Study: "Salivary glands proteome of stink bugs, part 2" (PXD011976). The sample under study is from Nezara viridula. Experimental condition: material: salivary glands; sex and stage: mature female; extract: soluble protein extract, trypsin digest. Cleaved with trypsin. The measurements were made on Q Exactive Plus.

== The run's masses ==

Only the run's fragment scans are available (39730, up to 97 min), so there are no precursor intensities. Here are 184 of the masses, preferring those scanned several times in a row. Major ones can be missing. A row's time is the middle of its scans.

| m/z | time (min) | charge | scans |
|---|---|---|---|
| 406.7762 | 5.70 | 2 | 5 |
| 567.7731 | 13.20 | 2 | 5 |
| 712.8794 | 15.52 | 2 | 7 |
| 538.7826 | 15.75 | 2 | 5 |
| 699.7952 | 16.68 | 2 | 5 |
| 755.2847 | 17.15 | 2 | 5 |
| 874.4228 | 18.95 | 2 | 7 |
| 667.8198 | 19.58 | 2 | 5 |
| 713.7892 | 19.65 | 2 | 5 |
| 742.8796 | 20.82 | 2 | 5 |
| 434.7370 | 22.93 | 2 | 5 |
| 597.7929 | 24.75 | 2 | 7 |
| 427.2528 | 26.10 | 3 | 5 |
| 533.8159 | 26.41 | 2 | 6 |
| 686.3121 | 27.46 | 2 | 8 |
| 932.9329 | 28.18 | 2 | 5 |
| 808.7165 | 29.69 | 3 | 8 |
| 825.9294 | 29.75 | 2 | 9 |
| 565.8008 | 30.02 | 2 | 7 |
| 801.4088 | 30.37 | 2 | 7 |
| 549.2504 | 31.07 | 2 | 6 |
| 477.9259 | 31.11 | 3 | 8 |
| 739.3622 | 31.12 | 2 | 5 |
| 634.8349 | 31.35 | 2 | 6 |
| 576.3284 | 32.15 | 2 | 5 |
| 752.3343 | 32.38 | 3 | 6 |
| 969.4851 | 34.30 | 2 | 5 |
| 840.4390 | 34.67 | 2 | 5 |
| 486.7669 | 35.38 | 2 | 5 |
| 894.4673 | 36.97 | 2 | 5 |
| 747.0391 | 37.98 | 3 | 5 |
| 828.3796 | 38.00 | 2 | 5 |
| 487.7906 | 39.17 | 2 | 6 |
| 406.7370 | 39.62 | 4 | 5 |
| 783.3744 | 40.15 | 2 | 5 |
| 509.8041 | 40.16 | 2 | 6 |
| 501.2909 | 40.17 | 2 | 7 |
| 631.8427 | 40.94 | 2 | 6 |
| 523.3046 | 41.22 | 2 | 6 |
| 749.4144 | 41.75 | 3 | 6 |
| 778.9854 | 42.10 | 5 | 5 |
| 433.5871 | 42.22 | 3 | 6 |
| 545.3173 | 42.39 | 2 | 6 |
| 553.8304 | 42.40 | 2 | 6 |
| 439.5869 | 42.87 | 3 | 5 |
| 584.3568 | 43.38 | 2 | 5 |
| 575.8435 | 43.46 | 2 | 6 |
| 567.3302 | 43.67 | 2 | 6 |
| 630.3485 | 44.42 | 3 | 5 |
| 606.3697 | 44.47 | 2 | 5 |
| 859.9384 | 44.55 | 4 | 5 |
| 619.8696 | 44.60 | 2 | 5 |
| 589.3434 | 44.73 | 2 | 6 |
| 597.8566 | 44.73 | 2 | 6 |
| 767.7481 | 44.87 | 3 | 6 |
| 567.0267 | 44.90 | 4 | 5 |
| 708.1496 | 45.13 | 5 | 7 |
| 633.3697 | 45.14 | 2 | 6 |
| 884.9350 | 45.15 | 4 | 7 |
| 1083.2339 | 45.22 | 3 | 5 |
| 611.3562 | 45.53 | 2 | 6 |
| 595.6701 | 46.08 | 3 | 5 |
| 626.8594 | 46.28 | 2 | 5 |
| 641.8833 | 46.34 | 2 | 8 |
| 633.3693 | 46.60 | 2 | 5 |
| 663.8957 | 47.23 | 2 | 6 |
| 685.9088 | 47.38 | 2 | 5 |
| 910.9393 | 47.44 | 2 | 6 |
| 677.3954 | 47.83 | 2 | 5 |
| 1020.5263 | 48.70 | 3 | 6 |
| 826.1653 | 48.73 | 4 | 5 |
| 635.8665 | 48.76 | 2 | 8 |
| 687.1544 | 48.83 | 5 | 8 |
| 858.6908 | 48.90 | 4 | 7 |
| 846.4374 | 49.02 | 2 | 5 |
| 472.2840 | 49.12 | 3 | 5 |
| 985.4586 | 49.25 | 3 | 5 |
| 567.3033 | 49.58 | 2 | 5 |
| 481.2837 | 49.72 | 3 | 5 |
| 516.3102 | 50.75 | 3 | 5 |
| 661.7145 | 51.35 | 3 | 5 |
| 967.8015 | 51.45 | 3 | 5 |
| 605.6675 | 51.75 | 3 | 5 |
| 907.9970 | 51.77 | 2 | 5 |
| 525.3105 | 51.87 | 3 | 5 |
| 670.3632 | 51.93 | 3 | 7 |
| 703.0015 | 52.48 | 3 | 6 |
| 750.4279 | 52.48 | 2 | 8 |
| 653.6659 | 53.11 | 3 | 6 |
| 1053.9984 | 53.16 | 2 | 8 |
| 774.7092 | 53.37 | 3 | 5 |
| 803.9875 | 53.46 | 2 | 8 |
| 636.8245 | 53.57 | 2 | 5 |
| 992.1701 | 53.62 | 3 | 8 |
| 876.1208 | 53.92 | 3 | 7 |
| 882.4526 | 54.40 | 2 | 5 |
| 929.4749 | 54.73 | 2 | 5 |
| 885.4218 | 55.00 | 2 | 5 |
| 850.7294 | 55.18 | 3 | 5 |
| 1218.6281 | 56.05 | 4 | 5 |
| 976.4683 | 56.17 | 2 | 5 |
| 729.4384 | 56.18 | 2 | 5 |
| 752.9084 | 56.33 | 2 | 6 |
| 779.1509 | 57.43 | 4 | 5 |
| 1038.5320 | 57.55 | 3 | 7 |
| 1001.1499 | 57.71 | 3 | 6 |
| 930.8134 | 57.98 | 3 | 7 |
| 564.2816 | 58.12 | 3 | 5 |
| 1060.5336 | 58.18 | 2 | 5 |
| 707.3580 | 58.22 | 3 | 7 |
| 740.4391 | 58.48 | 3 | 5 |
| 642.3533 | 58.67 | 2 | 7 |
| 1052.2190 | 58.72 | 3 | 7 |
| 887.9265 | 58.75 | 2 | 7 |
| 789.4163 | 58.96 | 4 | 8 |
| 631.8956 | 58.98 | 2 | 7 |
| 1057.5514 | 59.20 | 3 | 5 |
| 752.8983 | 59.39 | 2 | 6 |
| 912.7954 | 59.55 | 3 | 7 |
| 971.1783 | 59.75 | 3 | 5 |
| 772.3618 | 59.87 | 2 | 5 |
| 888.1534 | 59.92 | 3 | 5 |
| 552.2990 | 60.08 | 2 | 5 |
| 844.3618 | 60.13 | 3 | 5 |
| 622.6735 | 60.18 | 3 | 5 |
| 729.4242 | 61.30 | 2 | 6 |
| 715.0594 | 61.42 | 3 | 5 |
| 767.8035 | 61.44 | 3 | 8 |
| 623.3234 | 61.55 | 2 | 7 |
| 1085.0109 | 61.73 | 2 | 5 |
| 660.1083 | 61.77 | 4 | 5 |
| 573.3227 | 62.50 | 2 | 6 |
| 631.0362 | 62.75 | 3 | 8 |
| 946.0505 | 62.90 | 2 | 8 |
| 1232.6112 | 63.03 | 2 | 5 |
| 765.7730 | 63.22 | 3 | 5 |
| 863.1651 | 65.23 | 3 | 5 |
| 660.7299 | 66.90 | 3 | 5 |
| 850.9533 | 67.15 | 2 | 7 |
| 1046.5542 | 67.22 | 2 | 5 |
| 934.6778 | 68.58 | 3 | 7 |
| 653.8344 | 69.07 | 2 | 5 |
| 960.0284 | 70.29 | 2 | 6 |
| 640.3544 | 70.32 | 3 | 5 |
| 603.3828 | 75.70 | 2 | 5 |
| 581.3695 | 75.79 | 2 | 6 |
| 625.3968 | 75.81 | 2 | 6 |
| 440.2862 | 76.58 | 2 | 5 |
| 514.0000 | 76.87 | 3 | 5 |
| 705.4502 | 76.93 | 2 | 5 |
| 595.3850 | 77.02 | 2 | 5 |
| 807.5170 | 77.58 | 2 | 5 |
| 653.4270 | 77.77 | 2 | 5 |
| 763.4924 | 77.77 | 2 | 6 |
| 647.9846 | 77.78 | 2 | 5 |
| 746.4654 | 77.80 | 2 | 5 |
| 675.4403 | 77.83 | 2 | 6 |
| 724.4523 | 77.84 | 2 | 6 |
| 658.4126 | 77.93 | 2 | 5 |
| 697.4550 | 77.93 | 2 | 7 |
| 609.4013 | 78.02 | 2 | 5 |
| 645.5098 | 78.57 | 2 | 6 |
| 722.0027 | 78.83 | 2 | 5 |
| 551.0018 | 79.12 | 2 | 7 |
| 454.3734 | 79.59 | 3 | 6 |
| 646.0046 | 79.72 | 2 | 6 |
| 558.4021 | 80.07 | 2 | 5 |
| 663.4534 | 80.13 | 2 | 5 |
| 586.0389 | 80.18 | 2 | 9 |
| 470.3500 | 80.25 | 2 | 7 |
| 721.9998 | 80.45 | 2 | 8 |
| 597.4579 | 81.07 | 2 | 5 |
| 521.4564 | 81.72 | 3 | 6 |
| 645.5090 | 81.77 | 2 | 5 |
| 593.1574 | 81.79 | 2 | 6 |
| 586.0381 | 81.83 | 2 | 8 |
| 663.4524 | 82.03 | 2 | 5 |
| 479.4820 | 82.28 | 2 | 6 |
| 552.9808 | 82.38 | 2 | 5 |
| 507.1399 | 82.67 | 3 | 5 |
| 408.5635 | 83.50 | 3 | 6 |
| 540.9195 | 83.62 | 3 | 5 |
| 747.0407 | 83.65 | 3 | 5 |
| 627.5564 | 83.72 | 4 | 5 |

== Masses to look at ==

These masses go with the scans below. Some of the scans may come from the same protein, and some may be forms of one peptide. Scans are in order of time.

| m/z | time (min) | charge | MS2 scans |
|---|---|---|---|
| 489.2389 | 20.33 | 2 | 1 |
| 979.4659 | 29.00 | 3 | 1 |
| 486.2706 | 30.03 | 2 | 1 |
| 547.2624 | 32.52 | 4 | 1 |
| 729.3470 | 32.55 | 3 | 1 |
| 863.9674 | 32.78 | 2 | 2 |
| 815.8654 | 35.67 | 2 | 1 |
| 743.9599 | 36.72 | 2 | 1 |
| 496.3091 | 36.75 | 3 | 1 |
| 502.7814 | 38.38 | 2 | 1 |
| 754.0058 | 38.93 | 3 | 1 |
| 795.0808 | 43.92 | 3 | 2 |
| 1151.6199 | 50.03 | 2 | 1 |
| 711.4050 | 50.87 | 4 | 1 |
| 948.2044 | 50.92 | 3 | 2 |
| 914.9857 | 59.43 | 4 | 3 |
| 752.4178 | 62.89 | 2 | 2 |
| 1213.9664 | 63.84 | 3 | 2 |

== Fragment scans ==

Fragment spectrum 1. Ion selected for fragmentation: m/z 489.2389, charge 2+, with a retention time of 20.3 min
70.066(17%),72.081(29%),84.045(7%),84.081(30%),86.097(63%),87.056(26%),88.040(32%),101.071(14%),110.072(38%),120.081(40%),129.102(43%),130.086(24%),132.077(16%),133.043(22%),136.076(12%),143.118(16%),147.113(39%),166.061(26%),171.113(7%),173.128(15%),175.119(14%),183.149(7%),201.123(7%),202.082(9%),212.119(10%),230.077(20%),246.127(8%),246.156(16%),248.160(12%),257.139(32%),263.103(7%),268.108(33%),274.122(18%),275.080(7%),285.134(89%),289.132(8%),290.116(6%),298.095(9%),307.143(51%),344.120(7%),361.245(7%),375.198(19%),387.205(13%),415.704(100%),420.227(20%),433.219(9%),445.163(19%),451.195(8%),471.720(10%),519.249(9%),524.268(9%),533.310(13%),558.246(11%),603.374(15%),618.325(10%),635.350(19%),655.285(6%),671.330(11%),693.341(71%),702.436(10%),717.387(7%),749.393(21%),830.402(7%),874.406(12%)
Annotation: {"84.081": "imm K-NH3", "86.097": "imm L/I", "110.072": "imm H", "120.081": "imm F", "129.102": "y1-H2O", "130.086": "y1-NH3", "133.043": "imm C(cam)", "147.113": "y1", "246.127": "int. C(cam)L-CO", "257.139": "a2", "274.122": "int. C(cam)L", "285.134": "b2", "289.132": "y2-H2O", "290.116": "y2-NH3", "298.095": "int. HC(cam)", "307.143": "y2", "387.205": "int. C(cam)LL", "415.704": "y6²⁺", "420.227": "y3", "445.163": "b3", "524.268": "int. HC(cam)LL", "533.310": "y4", "558.246": "b4", "671.330": "b5", "693.341": "y5", "830.402": "y6"}
Possible peptides: {"FHC(cam)LLC(cam)K": "99%"}
Protein: Protein transport protein Sec24C (NEZAVI_LOCUS12574, A0A9P0HLV5)

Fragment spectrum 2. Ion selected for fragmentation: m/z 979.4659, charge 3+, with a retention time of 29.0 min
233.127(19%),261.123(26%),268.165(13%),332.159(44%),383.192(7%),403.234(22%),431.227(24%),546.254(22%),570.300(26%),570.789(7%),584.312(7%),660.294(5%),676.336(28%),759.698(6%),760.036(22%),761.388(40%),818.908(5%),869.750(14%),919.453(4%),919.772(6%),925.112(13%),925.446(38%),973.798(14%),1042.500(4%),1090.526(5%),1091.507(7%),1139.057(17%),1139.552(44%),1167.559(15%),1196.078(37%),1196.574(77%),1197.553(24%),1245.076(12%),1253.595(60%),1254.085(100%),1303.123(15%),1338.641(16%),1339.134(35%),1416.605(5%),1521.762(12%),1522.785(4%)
Annotation: {"233.127": "a2", "261.123": "b2", "268.165": "int. PAV", "332.159": "b3", "383.192": "int. PAVN(deam)", "403.234": "a4", "431.227": "b4", "546.254": "b5", "570.300": "y11²⁺", "584.312": "y5", "660.294": "b7", "676.336": "y13²⁺", "761.388": "y15²⁺", "925.112": "y28³⁺", "925.446": "y18-H2O²⁺", "973.798": "p-NH3³⁺", "1090.526": "y21²⁺", "1139.057": "y22²⁺", "1139.552": "y22²⁺ isotope", "1167.559": "y23²⁺", "1196.078": "y24²⁺", "1196.574": "y24²⁺ isotope", "1245.076": "y25-NH3²⁺", "1253.595": "y25²⁺", "1303.123": "y26²⁺", "1338.641": "y27²⁺", "1339.134": "y27²⁺ isotope", "1521.762": "y15"}
Possible peptides: {"YPAVN(deam)GGPPSQTMNGLPDTSGPGRPPQSR": "90%"}
Protein: Protein transport protein Sec24C (NEZAVI_LOCUS12574, A0A9P0HLV5)

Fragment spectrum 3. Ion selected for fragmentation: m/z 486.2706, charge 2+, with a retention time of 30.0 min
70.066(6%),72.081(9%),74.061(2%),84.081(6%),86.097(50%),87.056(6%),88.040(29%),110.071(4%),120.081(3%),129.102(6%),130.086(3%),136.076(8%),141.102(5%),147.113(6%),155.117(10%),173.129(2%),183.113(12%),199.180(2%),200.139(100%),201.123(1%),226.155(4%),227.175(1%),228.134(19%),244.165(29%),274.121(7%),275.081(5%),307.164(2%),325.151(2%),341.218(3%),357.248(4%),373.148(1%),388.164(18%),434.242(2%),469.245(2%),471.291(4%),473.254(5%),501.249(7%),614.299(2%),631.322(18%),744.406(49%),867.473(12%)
Annotation: {"70.066": "imm P", "84.081": "imm K-NH3", "86.097": "imm L/I", "87.056": "a1", "129.102": "y1-H2O", "130.086": "y1-NH3", "147.113": "y1", "199.180": "int. IL-CO", "200.139": "a2", "226.155": "y2-H2O", "227.175": "int. IL", "228.134": "b2", "244.165": "y2", "274.121": "int. LC(cam)", "275.081": "int. C(cam)N", "341.218": "b3", "357.248": "y3", "388.164": "int. LC(cam)N", "471.291": "y4", "473.254": "a4", "501.249": "b4", "614.299": "y5-NH3", "631.322": "y5", "744.406": "y6"}
Possible peptides: {"NILC(cam)NLPK": "99%"}
Protein: Protein transport protein Sec24C (NEZAVI_LOCUS12574, A0A9P0HLV5)

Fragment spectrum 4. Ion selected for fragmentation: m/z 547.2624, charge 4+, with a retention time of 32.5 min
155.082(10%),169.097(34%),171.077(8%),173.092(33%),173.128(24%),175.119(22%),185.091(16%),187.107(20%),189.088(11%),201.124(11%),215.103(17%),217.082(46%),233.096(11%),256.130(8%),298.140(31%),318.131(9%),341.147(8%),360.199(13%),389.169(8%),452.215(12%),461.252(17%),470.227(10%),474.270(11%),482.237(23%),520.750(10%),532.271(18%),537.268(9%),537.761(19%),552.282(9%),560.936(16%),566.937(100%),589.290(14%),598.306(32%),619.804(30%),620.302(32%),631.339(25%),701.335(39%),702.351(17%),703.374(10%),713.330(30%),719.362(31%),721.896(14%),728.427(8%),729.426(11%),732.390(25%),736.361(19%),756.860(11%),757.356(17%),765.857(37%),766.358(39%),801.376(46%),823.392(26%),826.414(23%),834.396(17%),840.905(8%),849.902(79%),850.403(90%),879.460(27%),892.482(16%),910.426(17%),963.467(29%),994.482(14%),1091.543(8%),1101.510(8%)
Annotation: {"155.082": "b2-H2O", "169.097": "int. PA", "173.092": "b2", "175.119": "y1", "187.107": "int. DV-CO", "189.088": "int. TD-CO", "215.103": "int. DV", "217.082": "int. TD", "256.130": "b3-H2O", "298.140": "int. PAE", "318.131": "int. TTD", "360.199": "y3", "389.169": "b4", "461.252": "y4", "470.227": "b5-H2O", "482.237": "y8²⁺", "537.268": "y9-H2O²⁺", "537.761": "y9-NH3²⁺", "566.937": "y14³⁺", "598.306": "y5", "619.804": "y10²⁺", "620.302": "y10²⁺ isotope", "701.335": "y11²⁺", "713.330": "y6", "756.860": "y12-H2O²⁺", "757.356": "y12-H2O²⁺ isotope", "765.857": "y12²⁺", "766.358": "y12²⁺ isotope", "801.376": "y13²⁺", "826.414": "y7", "840.905": "y14-H2O²⁺", "849.902": "y14²⁺", "850.403": "y14²⁺ isotope", "963.467": "y8", "1091.543": "y9"}
Possible peptides: {"ATTDVPAEYFQHLDHTGQR": "99%"}
Protein: Protein transport protein Sec24C (NEZAVI_LOCUS12574, A0A9P0HLV5)

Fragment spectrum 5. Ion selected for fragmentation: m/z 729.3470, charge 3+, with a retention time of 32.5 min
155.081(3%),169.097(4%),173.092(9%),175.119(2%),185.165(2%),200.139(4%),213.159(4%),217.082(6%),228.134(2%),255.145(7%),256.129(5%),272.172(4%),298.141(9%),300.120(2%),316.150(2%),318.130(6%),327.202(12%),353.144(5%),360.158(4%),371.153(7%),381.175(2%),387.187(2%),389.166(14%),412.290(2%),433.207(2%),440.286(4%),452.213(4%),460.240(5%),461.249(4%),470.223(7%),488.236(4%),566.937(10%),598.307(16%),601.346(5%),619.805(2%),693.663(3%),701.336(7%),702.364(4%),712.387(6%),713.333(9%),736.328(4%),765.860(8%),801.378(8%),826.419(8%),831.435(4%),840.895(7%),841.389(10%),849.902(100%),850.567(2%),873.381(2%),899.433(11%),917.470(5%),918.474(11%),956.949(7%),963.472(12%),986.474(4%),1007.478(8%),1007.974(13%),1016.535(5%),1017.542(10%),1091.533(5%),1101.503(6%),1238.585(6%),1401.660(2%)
Same neutral mass as scan 4, in a different charge state and at about the same time. Recurring here: that scan's y7, y8, y9, y10²⁺, y11²⁺, y12²⁺, y13²⁺ and y14²⁺.
Annotation: {"155.081": "b2-H2O", "169.097": "int. PA", "173.092": "b2", "175.119": "y1", "217.082": "int. TD", "256.129": "b3-H2O", "298.141": "int. PAE", "300.120": "int. TTD-H2O", "316.150": "int. TDV", "318.130": "int. TTD", "371.153": "b4-H2O", "389.166": "b4", "460.240": "a5", "461.249": "y4", "470.223": "b5-H2O", "488.236": "b5", "598.307": "y5", "619.805": "y10²⁺", "701.336": "y11²⁺", "713.333": "y6", "736.328": "int. PAEYFQ", "765.860": "y12²⁺", "801.378": "y13²⁺", "826.419": "y7", "840.895": "y14-H2O²⁺", "841.389": "y14-NH3²⁺", "849.902": "y14²⁺", "899.433": "y15²⁺", "956.949": "y16²⁺", "963.472": "y8", "1007.478": "y17²⁺", "1007.974": "y17²⁺ isotope", "1091.533": "y9", "1238.585": "y10", "1401.660": "y11"}
Possible peptides: {"ATTDVPAEYFQHLDHTGQR": "99%"}
Protein: Protein transport protein Sec24C (NEZAVI_LOCUS12574, A0A9P0HLV5)

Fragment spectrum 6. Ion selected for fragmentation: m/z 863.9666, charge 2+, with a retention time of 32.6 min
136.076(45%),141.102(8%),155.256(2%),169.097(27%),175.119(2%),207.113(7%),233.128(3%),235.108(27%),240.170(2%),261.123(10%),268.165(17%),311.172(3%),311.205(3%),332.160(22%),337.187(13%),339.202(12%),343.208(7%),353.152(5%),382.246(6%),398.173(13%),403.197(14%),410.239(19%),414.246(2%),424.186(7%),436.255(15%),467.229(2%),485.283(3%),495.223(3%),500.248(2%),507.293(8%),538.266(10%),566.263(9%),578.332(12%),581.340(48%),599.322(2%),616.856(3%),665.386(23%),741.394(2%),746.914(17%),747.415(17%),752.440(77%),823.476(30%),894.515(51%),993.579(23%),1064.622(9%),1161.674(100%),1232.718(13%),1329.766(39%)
Annotation: {"136.076": "imm Y", "141.102": "int. PA-CO", "169.097": "int. PA", "175.119": "y1", "207.113": "a2", "233.128": "int. YP-CO", "235.108": "b2", "261.123": "int. YP", "268.165": "int. PAV", "311.172": "int. AAPA", "332.160": "int. AYP", "337.187": "int. PAPA", "339.202": "int. APAV", "343.208": "y3", "398.173": "b3", "403.197": "int. AYPA", "410.239": "int. PAVAA", "414.246": "y4", "436.255": "int. PAPAV", "467.229": "a4", "485.283": "y5", "495.223": "b4", "507.293": "int. PAPAVA", "538.266": "a5", "566.263": "b5", "581.340": "y13²⁺", "616.856": "y14²⁺", "665.386": "y15²⁺", "746.914": "y16²⁺", "747.415": "y16²⁺ isotope", "752.440": "y8", "823.476": "y9", "894.515": "y10", "993.579": "y11", "1064.622": "y12", "1161.674": "y13", "1232.718": "y14", "1329.766": "y15"}
Possible peptides: {"YAYPAPAVAAPAVAAPAR": "99%"}
Protein: Neuropeptide (NEZAVI_LOCUS7445, A0A9P0MKU7)

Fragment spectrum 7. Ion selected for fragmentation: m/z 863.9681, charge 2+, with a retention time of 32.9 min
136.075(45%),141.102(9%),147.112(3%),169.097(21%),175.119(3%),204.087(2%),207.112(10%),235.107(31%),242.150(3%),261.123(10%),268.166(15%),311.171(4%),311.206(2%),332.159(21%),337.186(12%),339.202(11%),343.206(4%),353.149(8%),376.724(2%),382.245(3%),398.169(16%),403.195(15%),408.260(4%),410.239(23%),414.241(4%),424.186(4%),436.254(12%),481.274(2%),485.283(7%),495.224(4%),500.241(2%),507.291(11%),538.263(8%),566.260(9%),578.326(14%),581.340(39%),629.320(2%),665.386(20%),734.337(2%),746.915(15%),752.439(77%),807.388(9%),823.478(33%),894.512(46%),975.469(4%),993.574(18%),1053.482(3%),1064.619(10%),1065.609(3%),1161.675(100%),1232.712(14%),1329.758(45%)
The same precursor as scan 6 and at about the same time. Recurring here: that scan's y11, y12, y13, y13²⁺, y14, y15, y15²⁺ and y16²⁺.
Annotation: {"136.075": "imm Y", "141.102": "int. PA-CO", "169.097": "int. PA", "175.119": "y1", "207.112": "a2", "235.107": "b2", "242.150": "int. AVA", "261.123": "int. YP", "268.166": "int. PAV", "311.171": "int. AAPA", "332.159": "int. AYP", "337.186": "int. PAPA", "339.202": "int. APAV", "343.206": "y3", "398.169": "b3", "403.195": "int. AYPA", "410.239": "int. PAVAA", "414.241": "y4", "436.254": "int. PAPAV", "485.283": "y5", "495.224": "b4", "507.291": "int. PAPAVA", "538.263": "a5", "566.260": "b5", "581.340": "y13²⁺", "665.386": "y15²⁺", "746.915": "y16²⁺", "752.439": "y8", "823.478": "y9", "894.512": "y10", "993.574": "y11", "1064.619": "y12", "1161.675": "y13", "1232.712": "y14", "1329.758": "y15"}
Possible peptides: {"YAYPAPAVAAPAVAAPAR": "99%"}
Protein: Neuropeptide (NEZAVI_LOCUS7445, A0A9P0MKU7)

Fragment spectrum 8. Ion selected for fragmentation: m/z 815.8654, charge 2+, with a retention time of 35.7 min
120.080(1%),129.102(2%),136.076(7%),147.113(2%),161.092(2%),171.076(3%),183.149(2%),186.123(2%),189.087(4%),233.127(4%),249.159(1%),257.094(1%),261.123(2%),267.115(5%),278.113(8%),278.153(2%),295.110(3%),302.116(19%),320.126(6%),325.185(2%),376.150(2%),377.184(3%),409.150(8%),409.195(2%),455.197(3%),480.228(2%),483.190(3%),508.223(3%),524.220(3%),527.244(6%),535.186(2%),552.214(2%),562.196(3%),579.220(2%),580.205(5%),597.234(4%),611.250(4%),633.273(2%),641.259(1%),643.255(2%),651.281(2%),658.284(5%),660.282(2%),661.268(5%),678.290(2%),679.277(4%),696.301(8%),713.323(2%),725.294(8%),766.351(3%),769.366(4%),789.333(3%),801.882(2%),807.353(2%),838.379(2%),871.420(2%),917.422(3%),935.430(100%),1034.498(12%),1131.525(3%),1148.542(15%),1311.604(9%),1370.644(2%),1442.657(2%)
Annotation: {"129.102": "y1-H2O", "136.076": "imm Y", "147.113": "y1", "161.092": "a2", "171.076": "b2-H2O", "189.087": "b2", "261.123": "y2-NH3", "267.115": "int. MY-CO", "278.113": "int. YN", "278.153": "y2", "295.110": "int. MY", "302.116": "b3-H2O", "320.126": "b3", "325.185": "int. PIN", "377.184": "int. YNV", "409.150": "int. MYN", "409.195": "y3", "455.197": "a4", "483.190": "b4", "508.223": "int. MYNV", "524.220": "y4", "527.244": "int. PINSD", "579.220": "b5-H2O", "580.205": "b5-NH3", "597.234": "b5", "611.250": "y5", "658.284": "int. PINSDM", "678.290": "b6-H2O", "679.277": "b6-NH3", "696.301": "b6", "725.294": "y6", "807.353": "p-NH3²⁺", "838.379": "y7", "917.422": "y8-H2O", "935.430": "y8", "1034.498": "y9", "1131.525": "y10-NH3", "1148.542": "y10", "1311.604": "y11", "1442.657": "y12"}
Possible peptides: {"STMYNVPINSDMMK": "99%"}
Protein: Protein transport protein Sec24C (NEZAVI_LOCUS12574, A0A9P0HLV5)

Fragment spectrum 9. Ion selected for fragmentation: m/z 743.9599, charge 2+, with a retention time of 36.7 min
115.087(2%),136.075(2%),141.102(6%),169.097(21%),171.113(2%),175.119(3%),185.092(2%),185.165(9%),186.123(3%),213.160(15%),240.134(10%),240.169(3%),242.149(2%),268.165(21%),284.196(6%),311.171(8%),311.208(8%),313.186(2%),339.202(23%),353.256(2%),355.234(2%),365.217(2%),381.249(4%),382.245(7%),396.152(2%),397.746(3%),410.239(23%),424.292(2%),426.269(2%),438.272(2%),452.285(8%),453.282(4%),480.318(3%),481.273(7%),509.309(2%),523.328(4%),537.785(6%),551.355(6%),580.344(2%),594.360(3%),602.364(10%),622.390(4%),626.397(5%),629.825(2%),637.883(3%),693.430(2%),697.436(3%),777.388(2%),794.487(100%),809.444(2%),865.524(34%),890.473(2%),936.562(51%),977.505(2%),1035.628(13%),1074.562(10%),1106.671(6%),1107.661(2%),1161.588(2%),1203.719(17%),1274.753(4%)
Annotation: {"141.102": "int. AP-CO", "169.097": "int. AP", "171.113": "int. VA", "175.119": "y1", "185.165": "a2", "213.160": "b2", "240.134": "int. APA", "242.149": "int. AVA", "268.165": "int. VAP", "284.196": "b3", "311.171": "int. AAPA", "313.186": "int. AVAA", "339.202": "int. VAPA", "353.256": "a4", "355.234": "int. VLAA", "365.217": "int. PAPV", "381.249": "b4", "397.746": "y8²⁺", "410.239": "int. PAVAA", "424.292": "a5", "452.285": "b5", "551.355": "b6", "602.364": "y13²⁺", "622.390": "b7", "626.397": "y6", "637.883": "y14²⁺", "693.430": "b8", "697.436": "y7", "794.487": "y8", "865.524": "y9", "936.562": "y10", "1035.628": "y11", "1106.671": "y12", "1203.719": "y13", "1274.753": "y14"}
Possible peptides: {"LVAPAVAAPAPVLAAR": "99%"}
Protein: Neuropeptide (NEZAVI_LOCUS7445, A0A9P0MKU7)

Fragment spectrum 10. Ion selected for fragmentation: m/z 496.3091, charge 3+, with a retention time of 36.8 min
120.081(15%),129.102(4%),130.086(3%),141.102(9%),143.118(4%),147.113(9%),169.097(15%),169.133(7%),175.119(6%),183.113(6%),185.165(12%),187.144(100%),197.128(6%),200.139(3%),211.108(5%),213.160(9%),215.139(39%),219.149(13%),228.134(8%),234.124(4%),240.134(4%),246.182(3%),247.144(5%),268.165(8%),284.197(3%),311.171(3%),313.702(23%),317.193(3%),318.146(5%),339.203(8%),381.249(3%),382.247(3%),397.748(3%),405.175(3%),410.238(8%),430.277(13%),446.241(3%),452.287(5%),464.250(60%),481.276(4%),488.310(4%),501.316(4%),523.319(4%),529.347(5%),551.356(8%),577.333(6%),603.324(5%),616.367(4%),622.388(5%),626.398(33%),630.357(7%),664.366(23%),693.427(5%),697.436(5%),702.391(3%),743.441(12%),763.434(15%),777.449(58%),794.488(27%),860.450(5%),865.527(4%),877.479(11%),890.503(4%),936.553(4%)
The same neutral mass as scan 9, in a different charge state and at about the same time. Recurring here: scan 9's b7, b8, y1, y6, y7, y8, y8²⁺ and y9.
Annotation: {"175.119": "y1", "185.165": "a2", "213.160": "b2", "240.134": "int. APA", "268.165": "int. VAP", "284.197": "b3", "311.171": "int. AAPA", "313.702": "y6²⁺", "317.193": "y3", "339.203": "int. VAPA", "381.249": "b4", "397.748": "y8²⁺", "410.238": "int. PAVAA", "430.277": "y4", "452.287": "b5", "529.347": "y5", "551.356": "b6", "622.388": "b7", "626.398": "y6", "693.427": "b8", "697.436": "y7", "794.488": "y8", "865.527": "y9"}
Possible peptides: {"LVAPAVAAPAPVLAAR": "99%"}
Protein: Neuropeptide (NEZAVI_LOCUS7445, A0A9P0MKU7)
Probable co-eluting peptide: LNFQELVK/2 at m/z 495.79, with y1 147.113, b2 228.134, y2 246.182, y4 488.310, y5 616.367, y6 763.434, y7 877.479

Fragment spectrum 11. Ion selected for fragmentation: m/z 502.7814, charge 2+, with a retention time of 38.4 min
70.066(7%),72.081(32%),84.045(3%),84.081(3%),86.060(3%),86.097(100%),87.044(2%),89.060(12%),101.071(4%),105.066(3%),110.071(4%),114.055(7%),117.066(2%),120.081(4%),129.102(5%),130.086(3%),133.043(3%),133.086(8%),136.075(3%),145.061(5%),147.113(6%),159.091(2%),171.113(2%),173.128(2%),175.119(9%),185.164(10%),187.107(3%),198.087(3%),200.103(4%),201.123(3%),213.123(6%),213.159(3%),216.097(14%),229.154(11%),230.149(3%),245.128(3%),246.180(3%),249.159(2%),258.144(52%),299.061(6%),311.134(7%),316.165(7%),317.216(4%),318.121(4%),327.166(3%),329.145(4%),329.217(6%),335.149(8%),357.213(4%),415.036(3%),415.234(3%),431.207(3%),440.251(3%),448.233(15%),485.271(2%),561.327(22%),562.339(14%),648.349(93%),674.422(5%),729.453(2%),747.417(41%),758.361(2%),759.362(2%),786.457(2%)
Annotation: {"72.081": "imm V", "86.097": "imm L/I", "117.066": "a2", "133.043": "imm C(cam)", "145.061": "b2", "171.113": "int. GL", "173.128": "int. SL-CO", "175.119": "y1", "185.164": "int. LV-CO", "187.107": "int. VS", "201.123": "int. SL", "213.159": "int. LV", "230.149": "a3", "258.144": "b3", "316.165": "y5-NH3²⁺", "318.121": "y2-NH3", "329.217": "a4", "335.149": "y2", "357.213": "b4", "431.207": "y3-NH3", "448.233": "y3", "648.349": "y5", "747.417": "y6"}
Possible peptides: {"SGLVSLLC(cam)R": "99%"}
Protein: Protein transport protein Sec24C (NEZAVI_LOCUS12574, A0A9P0HLV5)

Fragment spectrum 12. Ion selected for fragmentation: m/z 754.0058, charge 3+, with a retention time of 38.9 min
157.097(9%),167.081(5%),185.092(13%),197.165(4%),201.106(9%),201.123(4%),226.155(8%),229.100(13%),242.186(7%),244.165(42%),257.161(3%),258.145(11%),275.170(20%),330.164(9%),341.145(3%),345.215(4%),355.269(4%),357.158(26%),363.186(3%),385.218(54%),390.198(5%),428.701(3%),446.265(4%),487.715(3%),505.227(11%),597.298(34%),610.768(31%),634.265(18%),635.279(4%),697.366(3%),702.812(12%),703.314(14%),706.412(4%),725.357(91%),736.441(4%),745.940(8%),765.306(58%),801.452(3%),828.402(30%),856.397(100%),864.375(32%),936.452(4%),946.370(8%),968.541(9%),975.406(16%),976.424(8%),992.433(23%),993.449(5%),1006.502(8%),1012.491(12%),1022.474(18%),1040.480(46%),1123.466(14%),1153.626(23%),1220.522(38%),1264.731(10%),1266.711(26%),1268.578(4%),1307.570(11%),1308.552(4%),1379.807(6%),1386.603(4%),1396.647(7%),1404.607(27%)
Annotation: {"157.097": "int. PS-CO", "167.081": "int. PS-H2O", "185.092": "int. PS", "201.106": "int. MP-CO", "229.100": "int. MP", "257.161": "y2-H2O", "258.145": "y2-NH3", "275.170": "y2", "341.145": "int. PDQ", "357.158": "int. QMP", "363.186": "b6²⁺", "385.218": "b3", "390.198": "y3", "428.701": "b7²⁺", "487.715": "y8-H2O²⁺", "505.227": "y4", "597.298": "b5", "610.768": "y10²⁺", "634.265": "y5", "697.366": "a6", "702.812": "y12²⁺", "703.314": "y12²⁺ isotope", "725.357": "b6", "765.306": "y6", "828.402": "a7", "856.397": "b7", "864.375": "y7", "975.406": "y8-NH3", "992.433": "y8", "1012.491": "a9", "1022.474": "b9-H2O", "1040.480": "b9", "1123.466": "y9", "1220.522": "y10", "1268.578": "b11", "1307.570": "y11", "1386.603": "y12-H2O", "1396.647": "b12", "1404.607": "y12"}
Possible peptides: {"RLDPDQMPSPMQVMEDDQK": "99%"}
Protein: Protein transport protein Sec24C (NEZAVI_LOCUS12574, A0A9P0HLV5)

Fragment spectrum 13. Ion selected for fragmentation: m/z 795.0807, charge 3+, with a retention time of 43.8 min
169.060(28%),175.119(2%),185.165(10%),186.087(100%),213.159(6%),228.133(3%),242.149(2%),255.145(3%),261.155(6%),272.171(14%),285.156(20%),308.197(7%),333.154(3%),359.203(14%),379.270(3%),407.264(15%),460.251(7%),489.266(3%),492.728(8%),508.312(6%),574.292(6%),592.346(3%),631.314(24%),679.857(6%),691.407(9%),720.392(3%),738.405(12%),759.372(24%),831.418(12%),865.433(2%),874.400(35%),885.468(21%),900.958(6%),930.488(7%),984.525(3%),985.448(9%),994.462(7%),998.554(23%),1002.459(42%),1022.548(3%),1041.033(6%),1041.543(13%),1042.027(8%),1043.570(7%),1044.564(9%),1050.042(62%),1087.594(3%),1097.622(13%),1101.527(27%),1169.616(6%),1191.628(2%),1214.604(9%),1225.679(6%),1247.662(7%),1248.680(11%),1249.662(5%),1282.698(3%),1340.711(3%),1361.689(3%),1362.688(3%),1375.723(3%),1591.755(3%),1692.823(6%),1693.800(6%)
Annotation: {"169.060": "b2-NH3", "175.119": "y1", "185.165": "int. LV-CO", "186.087": "b2", "213.159": "int. LV", "228.133": "int. QV", "255.145": "y2-NH3", "272.171": "y2", "285.156": "b3", "308.197": "int. PPL", "359.203": "y3", "407.264": "int. VPPL", "460.251": "y4", "489.266": "int. EFIV", "492.728": "y9-H2O²⁺", "508.312": "int. PPLVT", "574.292": "y5", "592.346": "b6", "631.314": "y6", "691.407": "b7", "759.372": "y7", "874.400": "y8", "1002.459": "y9", "1022.548": "b10", "1041.033": "y19-H2O²⁺", "1041.543": "y19-H2O²⁺ isotope", "1050.042": "y19²⁺", "1101.527": "y10", "1169.616": "b11", "1214.604": "y11", "1282.698": "b12", "1361.689": "y12", "1362.688": "y12 isotope", "1591.755": "y14", "1692.823": "y15"}
Possible peptides: {"GQVPPLVTTEFIVQDQGNTSPR": "99%"}
Protein: Protein transport protein Sec24C (NEZAVI_LOCUS12574, A0A9P0HLV5)

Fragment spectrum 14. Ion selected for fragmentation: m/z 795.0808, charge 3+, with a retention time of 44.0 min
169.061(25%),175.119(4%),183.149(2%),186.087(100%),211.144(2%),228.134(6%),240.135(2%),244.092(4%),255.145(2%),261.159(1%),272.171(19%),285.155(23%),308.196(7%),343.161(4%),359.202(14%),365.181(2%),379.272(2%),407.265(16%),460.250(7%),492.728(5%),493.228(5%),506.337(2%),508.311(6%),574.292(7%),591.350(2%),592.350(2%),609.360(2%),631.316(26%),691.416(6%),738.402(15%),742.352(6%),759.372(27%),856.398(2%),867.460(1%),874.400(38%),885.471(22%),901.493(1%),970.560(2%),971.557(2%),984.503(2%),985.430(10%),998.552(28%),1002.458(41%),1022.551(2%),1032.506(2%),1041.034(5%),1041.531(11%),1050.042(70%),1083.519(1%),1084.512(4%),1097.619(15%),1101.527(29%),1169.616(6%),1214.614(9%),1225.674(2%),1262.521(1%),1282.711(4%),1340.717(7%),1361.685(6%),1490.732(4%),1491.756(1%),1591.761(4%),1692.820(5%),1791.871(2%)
Same precursor as scan 13 and at about the same time. Shared peaks include scan 13's y8, y9, y10, y11, y12, y14, y15 and y19²⁺.
Annotation: {"169.061": "b2-NH3", "175.119": "y1", "183.149": "int. PL-CO", "186.087": "b2", "211.144": "int. PL", "228.134": "int. QV", "244.092": "int. QD", "255.145": "y2-NH3", "261.159": "int. FI", "272.171": "y2", "285.155": "b3", "308.196": "int. PPL", "343.161": "int. VQD", "359.202": "y3", "365.181": "b4-NH3", "407.265": "int. VPPL", "460.250": "y4", "492.728": "y9-H2O²⁺", "493.228": "y9-H2O²⁺ isotope", "508.311": "int. PPLVT", "574.292": "y5", "592.350": "b6", "609.360": "int. PPLVTT", "631.316": "y6", "691.416": "b7", "742.352": "y7-NH3", "759.372": "y7", "856.398": "y8-H2O", "874.400": "y8", "985.430": "y9-NH3", "1002.458": "y9", "1022.551": "b10", "1041.034": "y19-H2O²⁺", "1041.531": "y19-NH3²⁺", "1050.042": "y19²⁺", "1083.519": "y10-H2O", "1084.512": "y10-NH3", "1101.527": "y10", "1169.616": "b11", "1214.614": "y11", "1282.711": "b12", "1361.685": "y12", "1490.732": "y13", "1591.761": "y14", "1692.820": "y15", "1791.871": "y16"}
Possible peptides: {"GQVPPLVTTEFIVQDQGNTSPR": "99%"}
Protein: Protein transport protein Sec24C (NEZAVI_LOCUS12574, A0A9P0HLV5)

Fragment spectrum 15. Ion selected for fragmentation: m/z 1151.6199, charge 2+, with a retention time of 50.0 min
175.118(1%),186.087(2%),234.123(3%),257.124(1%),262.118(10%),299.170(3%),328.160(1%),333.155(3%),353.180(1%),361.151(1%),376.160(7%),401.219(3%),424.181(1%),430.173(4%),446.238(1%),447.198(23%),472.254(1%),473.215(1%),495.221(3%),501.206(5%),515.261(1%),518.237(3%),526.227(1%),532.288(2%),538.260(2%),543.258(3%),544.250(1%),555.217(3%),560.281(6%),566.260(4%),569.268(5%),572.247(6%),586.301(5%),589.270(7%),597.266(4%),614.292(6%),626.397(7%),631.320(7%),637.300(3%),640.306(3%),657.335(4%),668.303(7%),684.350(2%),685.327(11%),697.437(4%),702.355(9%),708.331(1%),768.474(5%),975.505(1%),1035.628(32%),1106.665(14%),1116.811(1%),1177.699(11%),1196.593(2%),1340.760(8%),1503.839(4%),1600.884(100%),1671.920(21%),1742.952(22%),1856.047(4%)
Annotation: {"175.118": "y1", "186.087": "int. NA", "234.123": "a2", "262.118": "b2", "299.170": "int. NAI", "333.155": "int. FNA", "376.160": "b3", "430.173": "b4-NH3", "446.238": "int. FNAI", "447.198": "b4", "495.221": "int. APYY", "532.288": "a5", "543.258": "b5-NH3", "560.281": "b5", "566.260": "int. PYYAA", "614.292": "b6-NH3", "626.397": "y6", "631.320": "b6", "684.350": "b7-H2O", "685.327": "b7-NH3", "697.437": "y7", "702.355": "b7", "768.474": "y8", "1035.628": "y11", "1106.665": "y12", "1177.699": "y13", "1340.760": "y14", "1503.839": "y15", "1600.884": "y16", "1671.920": "y17", "1742.952": "y18", "1856.047": "y19"}
Possible peptides: {"NFNAIAAPYYAAPAVAAPVLAAR": "99%"}
Protein: Neuropeptide (NEZAVI_LOCUS7445, A0A9P0MKU7)

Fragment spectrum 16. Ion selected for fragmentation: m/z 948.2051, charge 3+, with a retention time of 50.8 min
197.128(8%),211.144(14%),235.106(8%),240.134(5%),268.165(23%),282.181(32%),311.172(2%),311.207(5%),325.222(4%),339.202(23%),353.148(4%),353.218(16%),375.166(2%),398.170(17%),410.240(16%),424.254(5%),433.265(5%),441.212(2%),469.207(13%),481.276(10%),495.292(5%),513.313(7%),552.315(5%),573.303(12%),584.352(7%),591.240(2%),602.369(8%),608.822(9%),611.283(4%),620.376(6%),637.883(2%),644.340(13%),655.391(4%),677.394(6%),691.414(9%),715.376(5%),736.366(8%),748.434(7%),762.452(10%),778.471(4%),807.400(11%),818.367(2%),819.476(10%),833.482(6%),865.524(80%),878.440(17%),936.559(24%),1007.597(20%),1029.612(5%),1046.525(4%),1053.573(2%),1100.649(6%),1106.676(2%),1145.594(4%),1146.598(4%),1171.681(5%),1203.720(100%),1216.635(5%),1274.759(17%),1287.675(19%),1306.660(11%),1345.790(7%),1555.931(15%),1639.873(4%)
Annotation: {"197.128": "int. PV", "211.144": "int. PL", "235.106": "b2", "240.134": "int. APA", "268.165": "int. PAV", "282.181": "int. APL", "311.172": "int. AAPA", "339.202": "int. APAV", "353.218": "int. AAPL", "398.170": "b3", "410.240": "int. PAVAA", "433.265": "y9²⁺", "441.212": "a4", "469.207": "b4", "513.313": "y5", "584.352": "y6", "602.369": "y13²⁺", "637.883": "y14²⁺", "655.391": "y7", "736.366": "b7", "778.471": "y17²⁺", "807.400": "b8", "865.524": "y9", "878.440": "b9", "936.559": "y10", "1007.597": "y11", "1046.525": "b11", "1106.676": "y12", "1145.594": "b12", "1146.598": "b12 isotope", "1203.720": "y13", "1216.635": "b13", "1274.759": "y14", "1287.675": "b14", "1345.790": "y15", "1555.931": "y17", "1639.873": "b18"}
Possible peptides: {"YAYAPAVAAPAVAAPLAAPVAAPLAAPVAAR": "99%"}
Protein: Neuropeptide (NEZAVI_LOCUS7445, A0A9P0MKU7)

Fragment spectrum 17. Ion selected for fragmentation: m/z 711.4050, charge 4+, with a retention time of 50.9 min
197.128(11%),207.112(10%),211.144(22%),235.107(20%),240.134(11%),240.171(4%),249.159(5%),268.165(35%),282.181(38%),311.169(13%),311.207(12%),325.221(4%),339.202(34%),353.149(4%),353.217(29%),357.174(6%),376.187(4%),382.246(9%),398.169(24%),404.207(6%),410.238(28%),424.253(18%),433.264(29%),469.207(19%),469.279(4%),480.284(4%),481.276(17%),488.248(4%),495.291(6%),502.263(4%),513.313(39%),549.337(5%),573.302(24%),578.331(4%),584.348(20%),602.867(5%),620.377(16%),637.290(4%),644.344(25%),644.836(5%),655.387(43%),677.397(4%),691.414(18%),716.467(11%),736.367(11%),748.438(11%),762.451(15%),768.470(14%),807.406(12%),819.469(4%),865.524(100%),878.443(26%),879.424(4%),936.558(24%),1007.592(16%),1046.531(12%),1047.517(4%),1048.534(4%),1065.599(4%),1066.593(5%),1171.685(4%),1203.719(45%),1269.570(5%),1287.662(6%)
The same neutral mass as scan 16, at another charge and at about the same time. The peaks in common include scan 16's y5, y6, y7, y9, y9²⁺, y10, y11 and y13.
Annotation: {"197.128": "int. PV", "207.112": "a2", "211.144": "int. PL", "235.107": "b2", "240.134": "int. APA", "268.165": "int. PAV", "282.181": "int. APL", "311.169": "int. AAPA", "339.202": "int. APAV", "353.217": "int. AAPL", "398.169": "b3", "410.238": "int. PAVAA", "433.264": "y9²⁺", "469.207": "b4", "513.313": "y5", "549.337": "int. PLAAPV", "584.348": "y6", "637.290": "b6", "655.387": "y7", "736.367": "b7", "768.470": "y8", "807.406": "b8", "865.524": "y9", "878.443": "b9", "936.558": "y10", "1007.592": "y11", "1046.531": "b11", "1203.719": "y13", "1287.662": "b14"}
Possible peptides: {"YAYAPAVAAPAVAAPLAAPVAAPLAAPVAAR": "99%"}
Protein: Neuropeptide (NEZAVI_LOCUS7445, A0A9P0MKU7)

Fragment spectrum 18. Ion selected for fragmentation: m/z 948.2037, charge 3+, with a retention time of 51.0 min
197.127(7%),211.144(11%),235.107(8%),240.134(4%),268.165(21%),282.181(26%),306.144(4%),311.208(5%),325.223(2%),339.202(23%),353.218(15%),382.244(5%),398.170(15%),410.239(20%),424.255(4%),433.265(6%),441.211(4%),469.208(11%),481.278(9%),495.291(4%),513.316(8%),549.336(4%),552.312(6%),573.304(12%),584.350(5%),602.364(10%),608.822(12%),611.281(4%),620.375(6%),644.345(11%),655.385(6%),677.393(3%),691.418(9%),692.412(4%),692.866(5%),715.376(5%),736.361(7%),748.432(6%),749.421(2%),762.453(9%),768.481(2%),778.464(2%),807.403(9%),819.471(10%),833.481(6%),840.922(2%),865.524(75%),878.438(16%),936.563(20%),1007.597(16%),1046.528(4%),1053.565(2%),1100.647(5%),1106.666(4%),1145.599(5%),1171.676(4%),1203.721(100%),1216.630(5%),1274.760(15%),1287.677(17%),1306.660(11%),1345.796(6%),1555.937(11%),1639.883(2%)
Same neutral mass as scan 17, in a different charge state and at about the same time. The peaks in common include scan 17's y5, y6, y7, y9, y9²⁺, y10, y11 and y13.
Annotation: {"197.127": "int. PV", "211.144": "int. PL", "235.107": "b2", "240.134": "int. APA", "268.165": "int. PAV", "282.181": "int. APL", "306.144": "int. AYA", "339.202": "int. APAV", "353.218": "int. AAPL", "398.170": "b3", "410.239": "int. PAVAA", "433.265": "y9²⁺", "441.211": "a4", "469.208": "b4", "513.316": "y5", "549.336": "int. PLAAPV", "584.350": "y6", "602.364": "y13²⁺", "655.385": "y7", "736.361": "b7", "778.464": "y17²⁺", "807.403": "b8", "865.524": "y9", "878.438": "b9", "936.563": "y10", "1007.597": "y11", "1046.528": "b11", "1106.666": "y12", "1145.599": "b12", "1203.721": "y13", "1216.630": "b13", "1274.760": "y14", "1287.677": "b14", "1345.796": "y15", "1555.937": "y17", "1639.883": "b18"}
Possible peptides: {"YAYAPAVAAPAVAAPLAAPVAAPLAAPVAAR": "99%"}
Protein: Neuropeptide (NEZAVI_LOCUS7445, A0A9P0MKU7)

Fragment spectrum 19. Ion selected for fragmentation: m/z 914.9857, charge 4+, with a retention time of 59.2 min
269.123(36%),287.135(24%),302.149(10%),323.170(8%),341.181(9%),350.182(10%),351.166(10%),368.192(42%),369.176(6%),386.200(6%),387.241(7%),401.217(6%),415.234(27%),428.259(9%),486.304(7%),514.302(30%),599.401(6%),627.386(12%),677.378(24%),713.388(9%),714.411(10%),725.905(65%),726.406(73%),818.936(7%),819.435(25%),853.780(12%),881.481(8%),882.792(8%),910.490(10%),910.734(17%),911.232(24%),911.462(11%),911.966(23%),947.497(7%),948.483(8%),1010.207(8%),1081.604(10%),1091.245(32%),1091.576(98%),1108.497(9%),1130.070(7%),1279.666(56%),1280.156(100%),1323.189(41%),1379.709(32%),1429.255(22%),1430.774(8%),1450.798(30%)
Annotation: {"269.123": "b3-H2O", "287.135": "b3", "302.149": "int. PFG", "368.192": "b4-H2O", "369.176": "b4-NH3", "386.200": "b4", "401.217": "int. VPFG", "415.234": "int. PFGL", "428.259": "y4", "514.302": "int. PFGLV", "627.386": "int. PFGLVL", "677.378": "y13²⁺", "713.388": "y7", "725.905": "y14²⁺", "726.406": "y14²⁺ isotope", "881.481": "b9-H2O", "910.490": "p-H2O⁴⁺", "910.734": "p-NH3⁴⁺", "947.497": "y9", "1081.604": "b11-H2O", "1091.245": "y31³⁺", "1091.576": "y31³⁺ isotope", "1130.070": "y21²⁺", "1279.666": "y24²⁺", "1323.189": "y25²⁺", "1379.709": "y26²⁺", "1429.255": "y27²⁺", "1450.798": "y14"}
Possible peptides: {"QASVPFGLVLSPMAEVADKEHPPPLVSFGEVGPVR": "90%"}
Protein: Protein transport protein Sec24C (NEZAVI_LOCUS12574, A0A9P0HLV5)

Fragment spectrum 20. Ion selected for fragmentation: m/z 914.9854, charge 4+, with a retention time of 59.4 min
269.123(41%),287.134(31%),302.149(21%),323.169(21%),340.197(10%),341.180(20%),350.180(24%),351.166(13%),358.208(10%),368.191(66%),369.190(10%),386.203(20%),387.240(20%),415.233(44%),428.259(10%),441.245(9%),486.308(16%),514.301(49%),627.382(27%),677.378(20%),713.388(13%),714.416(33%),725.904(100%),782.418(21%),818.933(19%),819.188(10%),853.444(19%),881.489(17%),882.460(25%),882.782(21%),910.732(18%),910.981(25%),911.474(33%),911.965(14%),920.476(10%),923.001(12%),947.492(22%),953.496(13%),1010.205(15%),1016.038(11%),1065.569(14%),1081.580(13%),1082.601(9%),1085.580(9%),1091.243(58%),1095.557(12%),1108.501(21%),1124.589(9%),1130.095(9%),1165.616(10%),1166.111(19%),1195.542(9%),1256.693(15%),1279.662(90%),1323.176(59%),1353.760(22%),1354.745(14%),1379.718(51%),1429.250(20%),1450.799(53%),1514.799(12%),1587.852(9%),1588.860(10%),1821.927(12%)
Same precursor as scan 19 and at about the same time. Shared peaks include scan 19's y14, y14²⁺, y21²⁺, y24²⁺, y25²⁺, y26²⁺, y27²⁺ and y31³⁺.
Annotation: {"269.123": "b3-H2O", "287.134": "b3", "302.149": "int. PFG", "358.208": "a4", "368.191": "b4-H2O", "386.203": "b4", "415.233": "int. PFGL", "428.259": "y4", "514.301": "int. PFGLV", "627.382": "int. PFGLVL", "677.378": "y13²⁺", "713.388": "y7", "725.904": "y14²⁺", "782.418": "b8-H2O", "853.444": "y24³⁺", "881.489": "b9-H2O", "882.460": "y25³⁺", "910.732": "p-NH3⁴⁺", "910.981": "p-NH3⁴⁺ isotope", "923.001": "y17²⁺", "947.492": "y9", "1016.038": "y19²⁺", "1065.569": "y20²⁺", "1082.601": "b11-NH3", "1091.243": "y31³⁺", "1095.557": "b21-NH3²⁺", "1130.095": "y21²⁺", "1165.616": "y22²⁺", "1166.111": "y22²⁺ isotope", "1256.693": "y12", "1279.662": "y24²⁺", "1323.176": "y25²⁺", "1353.760": "y13", "1379.718": "y26²⁺", "1429.250": "y27²⁺", "1450.799": "y14", "1587.852": "y15", "1588.860": "y15 isotope"}
Possible peptides: {"QASVPFGLVLSPMAEVADKEHPPPLVSFGEVGPVR": "99%"}
Protein: Protein transport protein Sec24C (NEZAVI_LOCUS12574, A0A9P0HLV5)

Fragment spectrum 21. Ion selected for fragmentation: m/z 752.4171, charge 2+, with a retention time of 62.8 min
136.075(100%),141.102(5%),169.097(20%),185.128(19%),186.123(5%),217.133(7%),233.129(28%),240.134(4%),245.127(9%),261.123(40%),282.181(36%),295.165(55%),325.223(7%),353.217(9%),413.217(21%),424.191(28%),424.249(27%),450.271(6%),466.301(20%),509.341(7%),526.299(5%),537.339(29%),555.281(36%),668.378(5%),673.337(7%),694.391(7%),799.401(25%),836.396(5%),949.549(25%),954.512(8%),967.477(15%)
Annotation: {"136.075": "imm Y", "141.102": "int. AP-CO", "169.097": "int. AP", "185.128": "b2", "217.133": "int. PF-CO", "233.129": "int. PY-CO", "240.134": "int. AAP", "245.127": "int. PF", "261.123": "int. PY", "282.181": "int. PAL", "295.165": "y2", "325.223": "a4", "353.217": "b4", "413.217": "int. PAPF", "450.271": "int. PALPA", "509.341": "a6", "537.339": "b6", "555.281": "y4", "673.337": "int. PAPFPY", "799.401": "y6", "949.549": "b10"}
Possible peptides: {"LAAPALPAPFPYYI": "99%"}
Protein: Neuropeptide (NEZAVI_LOCUS7445, A0A9P0MKU7)

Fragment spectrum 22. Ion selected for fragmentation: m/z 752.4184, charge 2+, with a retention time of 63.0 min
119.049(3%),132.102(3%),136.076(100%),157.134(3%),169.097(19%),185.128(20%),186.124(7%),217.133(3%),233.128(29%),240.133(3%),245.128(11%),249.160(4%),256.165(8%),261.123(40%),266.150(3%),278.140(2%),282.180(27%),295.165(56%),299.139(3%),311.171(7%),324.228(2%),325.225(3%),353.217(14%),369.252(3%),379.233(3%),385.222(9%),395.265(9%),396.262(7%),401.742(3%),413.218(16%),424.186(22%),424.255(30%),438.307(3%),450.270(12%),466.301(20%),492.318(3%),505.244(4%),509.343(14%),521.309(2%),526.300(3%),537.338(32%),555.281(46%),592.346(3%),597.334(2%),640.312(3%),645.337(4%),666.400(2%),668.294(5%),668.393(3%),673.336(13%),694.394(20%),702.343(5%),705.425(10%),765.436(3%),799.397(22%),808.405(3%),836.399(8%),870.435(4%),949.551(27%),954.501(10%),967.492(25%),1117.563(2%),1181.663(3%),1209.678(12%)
Same precursor as scan 21 and at about the same time. The peaks in common include scan 21's b2, b4, b6, b10, y2, y4 and y6.
Annotation: {"132.102": "y1", "136.076": "imm Y", "157.134": "a2", "169.097": "int. AP", "185.128": "b2", "217.133": "int. PF-CO", "233.128": "int. PY-CO", "240.133": "int. AAP", "245.128": "int. PF", "256.165": "b3", "261.123": "int. PY", "266.150": "int. PAP", "282.180": "int. PAL", "295.165": "y2", "311.171": "int. AAPA", "325.225": "a4", "353.217": "b4", "379.233": "int. PALP", "396.262": "a5", "413.218": "int. PAPF", "424.186": "int. PYY", "424.255": "b5", "450.270": "int. PALPA", "505.244": "int. PFPY", "509.343": "a6", "537.338": "b6", "555.281": "y4", "673.336": "int. PAPFPY", "702.343": "y5", "705.425": "b8", "799.397": "y6", "870.435": "y7", "949.551": "b10", "967.492": "y8", "1181.663": "a12", "1209.678": "b12"}
Possible peptides: {"LAAPALPAPFPYYI": "99%"}
Protein: Neuropeptide (NEZAVI_LOCUS7445, A0A9P0MKU7)

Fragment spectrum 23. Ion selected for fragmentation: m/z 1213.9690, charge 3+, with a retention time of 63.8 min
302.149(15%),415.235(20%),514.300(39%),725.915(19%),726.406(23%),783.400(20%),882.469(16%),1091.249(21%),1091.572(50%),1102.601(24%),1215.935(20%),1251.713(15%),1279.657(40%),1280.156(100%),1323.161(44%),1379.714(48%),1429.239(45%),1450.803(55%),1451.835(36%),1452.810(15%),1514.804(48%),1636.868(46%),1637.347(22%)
Compared with scan 20, the neutral mass is about 17.03 Da lighter. Shared peaks include that scan's y14, y14²⁺, y24²⁺, y25²⁺, y26²⁺ and y27²⁺.
Annotation: {"302.149": "int. PFG", "415.235": "int. PFGL", "514.300": "int. PFGLV", "725.915": "y14²⁺", "783.400": "b8", "882.469": "b9", "1279.657": "y24²⁺", "1280.156": "y24²⁺ isotope", "1323.161": "y25²⁺", "1379.714": "y26²⁺", "1429.239": "y27²⁺", "1450.803": "y14"}
Possible peptides: {"(pyro)-QASVPFGLVLSPMAEVADKEHPPPLVSFGEVGPVR": "60%"}
Protein: Protein transport protein Sec24C (NEZAVI_LOCUS12574, A0A9P0HLV5), if the peptide is right

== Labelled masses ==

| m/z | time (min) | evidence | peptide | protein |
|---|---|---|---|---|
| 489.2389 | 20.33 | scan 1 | FHC(cam)LLC(cam)K | Protein transport protein Sec24C (A0A9P0HLV5) |
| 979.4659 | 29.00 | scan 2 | YPAVN(deam)GGPPSQTMNGLPDTSGPGRPPQSR | Protein transport protein Sec24C (A0A9P0HLV5) |
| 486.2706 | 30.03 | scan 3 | NILC(cam)NLPK | Protein transport protein Sec24C (A0A9P0HLV5) |
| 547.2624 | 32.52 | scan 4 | ATTDVPAEYFQHLDHTGQR | Protein transport protein Sec24C (A0A9P0HLV5) |
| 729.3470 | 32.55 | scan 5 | ATTDVPAEYFQHLDHTGQR | Protein transport protein Sec24C (A0A9P0HLV5) |
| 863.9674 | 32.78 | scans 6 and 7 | YAYPAPAVAAPAVAAPAR | Neuropeptide (A0A9P0MKU7) |
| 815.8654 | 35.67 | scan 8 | STMYNVPINSDMMK | Protein transport protein Sec24C (A0A9P0HLV5) |
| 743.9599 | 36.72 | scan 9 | LVAPAVAAPAPVLAAR | Neuropeptide (A0A9P0MKU7) |
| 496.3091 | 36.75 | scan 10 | LVAPAVAAPAPVLAAR | Neuropeptide (A0A9P0MKU7) |
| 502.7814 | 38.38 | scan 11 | SGLVSLLC(cam)R | Protein transport protein Sec24C (A0A9P0HLV5) |
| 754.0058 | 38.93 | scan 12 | RLDPDQMPSPMQVMEDDQK | Protein transport protein Sec24C (A0A9P0HLV5) |
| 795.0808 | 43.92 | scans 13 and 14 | GQVPPLVTTEFIVQDQGNTSPR | Protein transport protein Sec24C (A0A9P0HLV5) |
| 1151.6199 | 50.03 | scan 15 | NFNAIAAPYYAAPAVAAPVLAAR | Neuropeptide (A0A9P0MKU7) |
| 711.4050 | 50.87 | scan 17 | YAYAPAVAAPAVAAPLAAPVAAPLAAPVAAR | Neuropeptide (A0A9P0MKU7) |
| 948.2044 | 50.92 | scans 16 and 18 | YAYAPAVAAPAVAAPLAAPVAAPLAAPVAAR | Neuropeptide (A0A9P0MKU7) |
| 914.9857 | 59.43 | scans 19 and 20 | QASVPFGLVLSPMAEVADKEHPPPLVSFGEVGPVR | Protein transport protein Sec24C (A0A9P0HLV5) |
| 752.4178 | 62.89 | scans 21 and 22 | LAAPALPAPFPYYI | Neuropeptide (A0A9P0MKU7) |
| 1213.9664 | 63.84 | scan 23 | (pyro)-QASVPFGLVLSPMAEVADKEHPPPLVSFGEVGPVR (uncertain) | Protein transport protein Sec24C (A0A9P0HLV5), if the peptide is right |

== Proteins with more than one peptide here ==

- Scans 1, 2, 3, 4, 5, 8, 11, 12, 13, 14, 19 and 20: 9 peptides of Protein transport protein Sec24C (NEZAVI_LOCUS12574, A0A9P0HLV5). These scans cover residues 407-435, 487-505, 517-538, 542-590, 611-636, 683-691 and 695-702 of its 1258 residues. Scan 23 may belong here too.
- Scans 6, 7, 9, 10, 15, 16, 17, 18, 21 and 22: 5 peptides of Neuropeptide (NEZAVI_LOCUS7445, A0A9P0MKU7). These scans cover residues 56-78 and 102-180 of its 180 residues.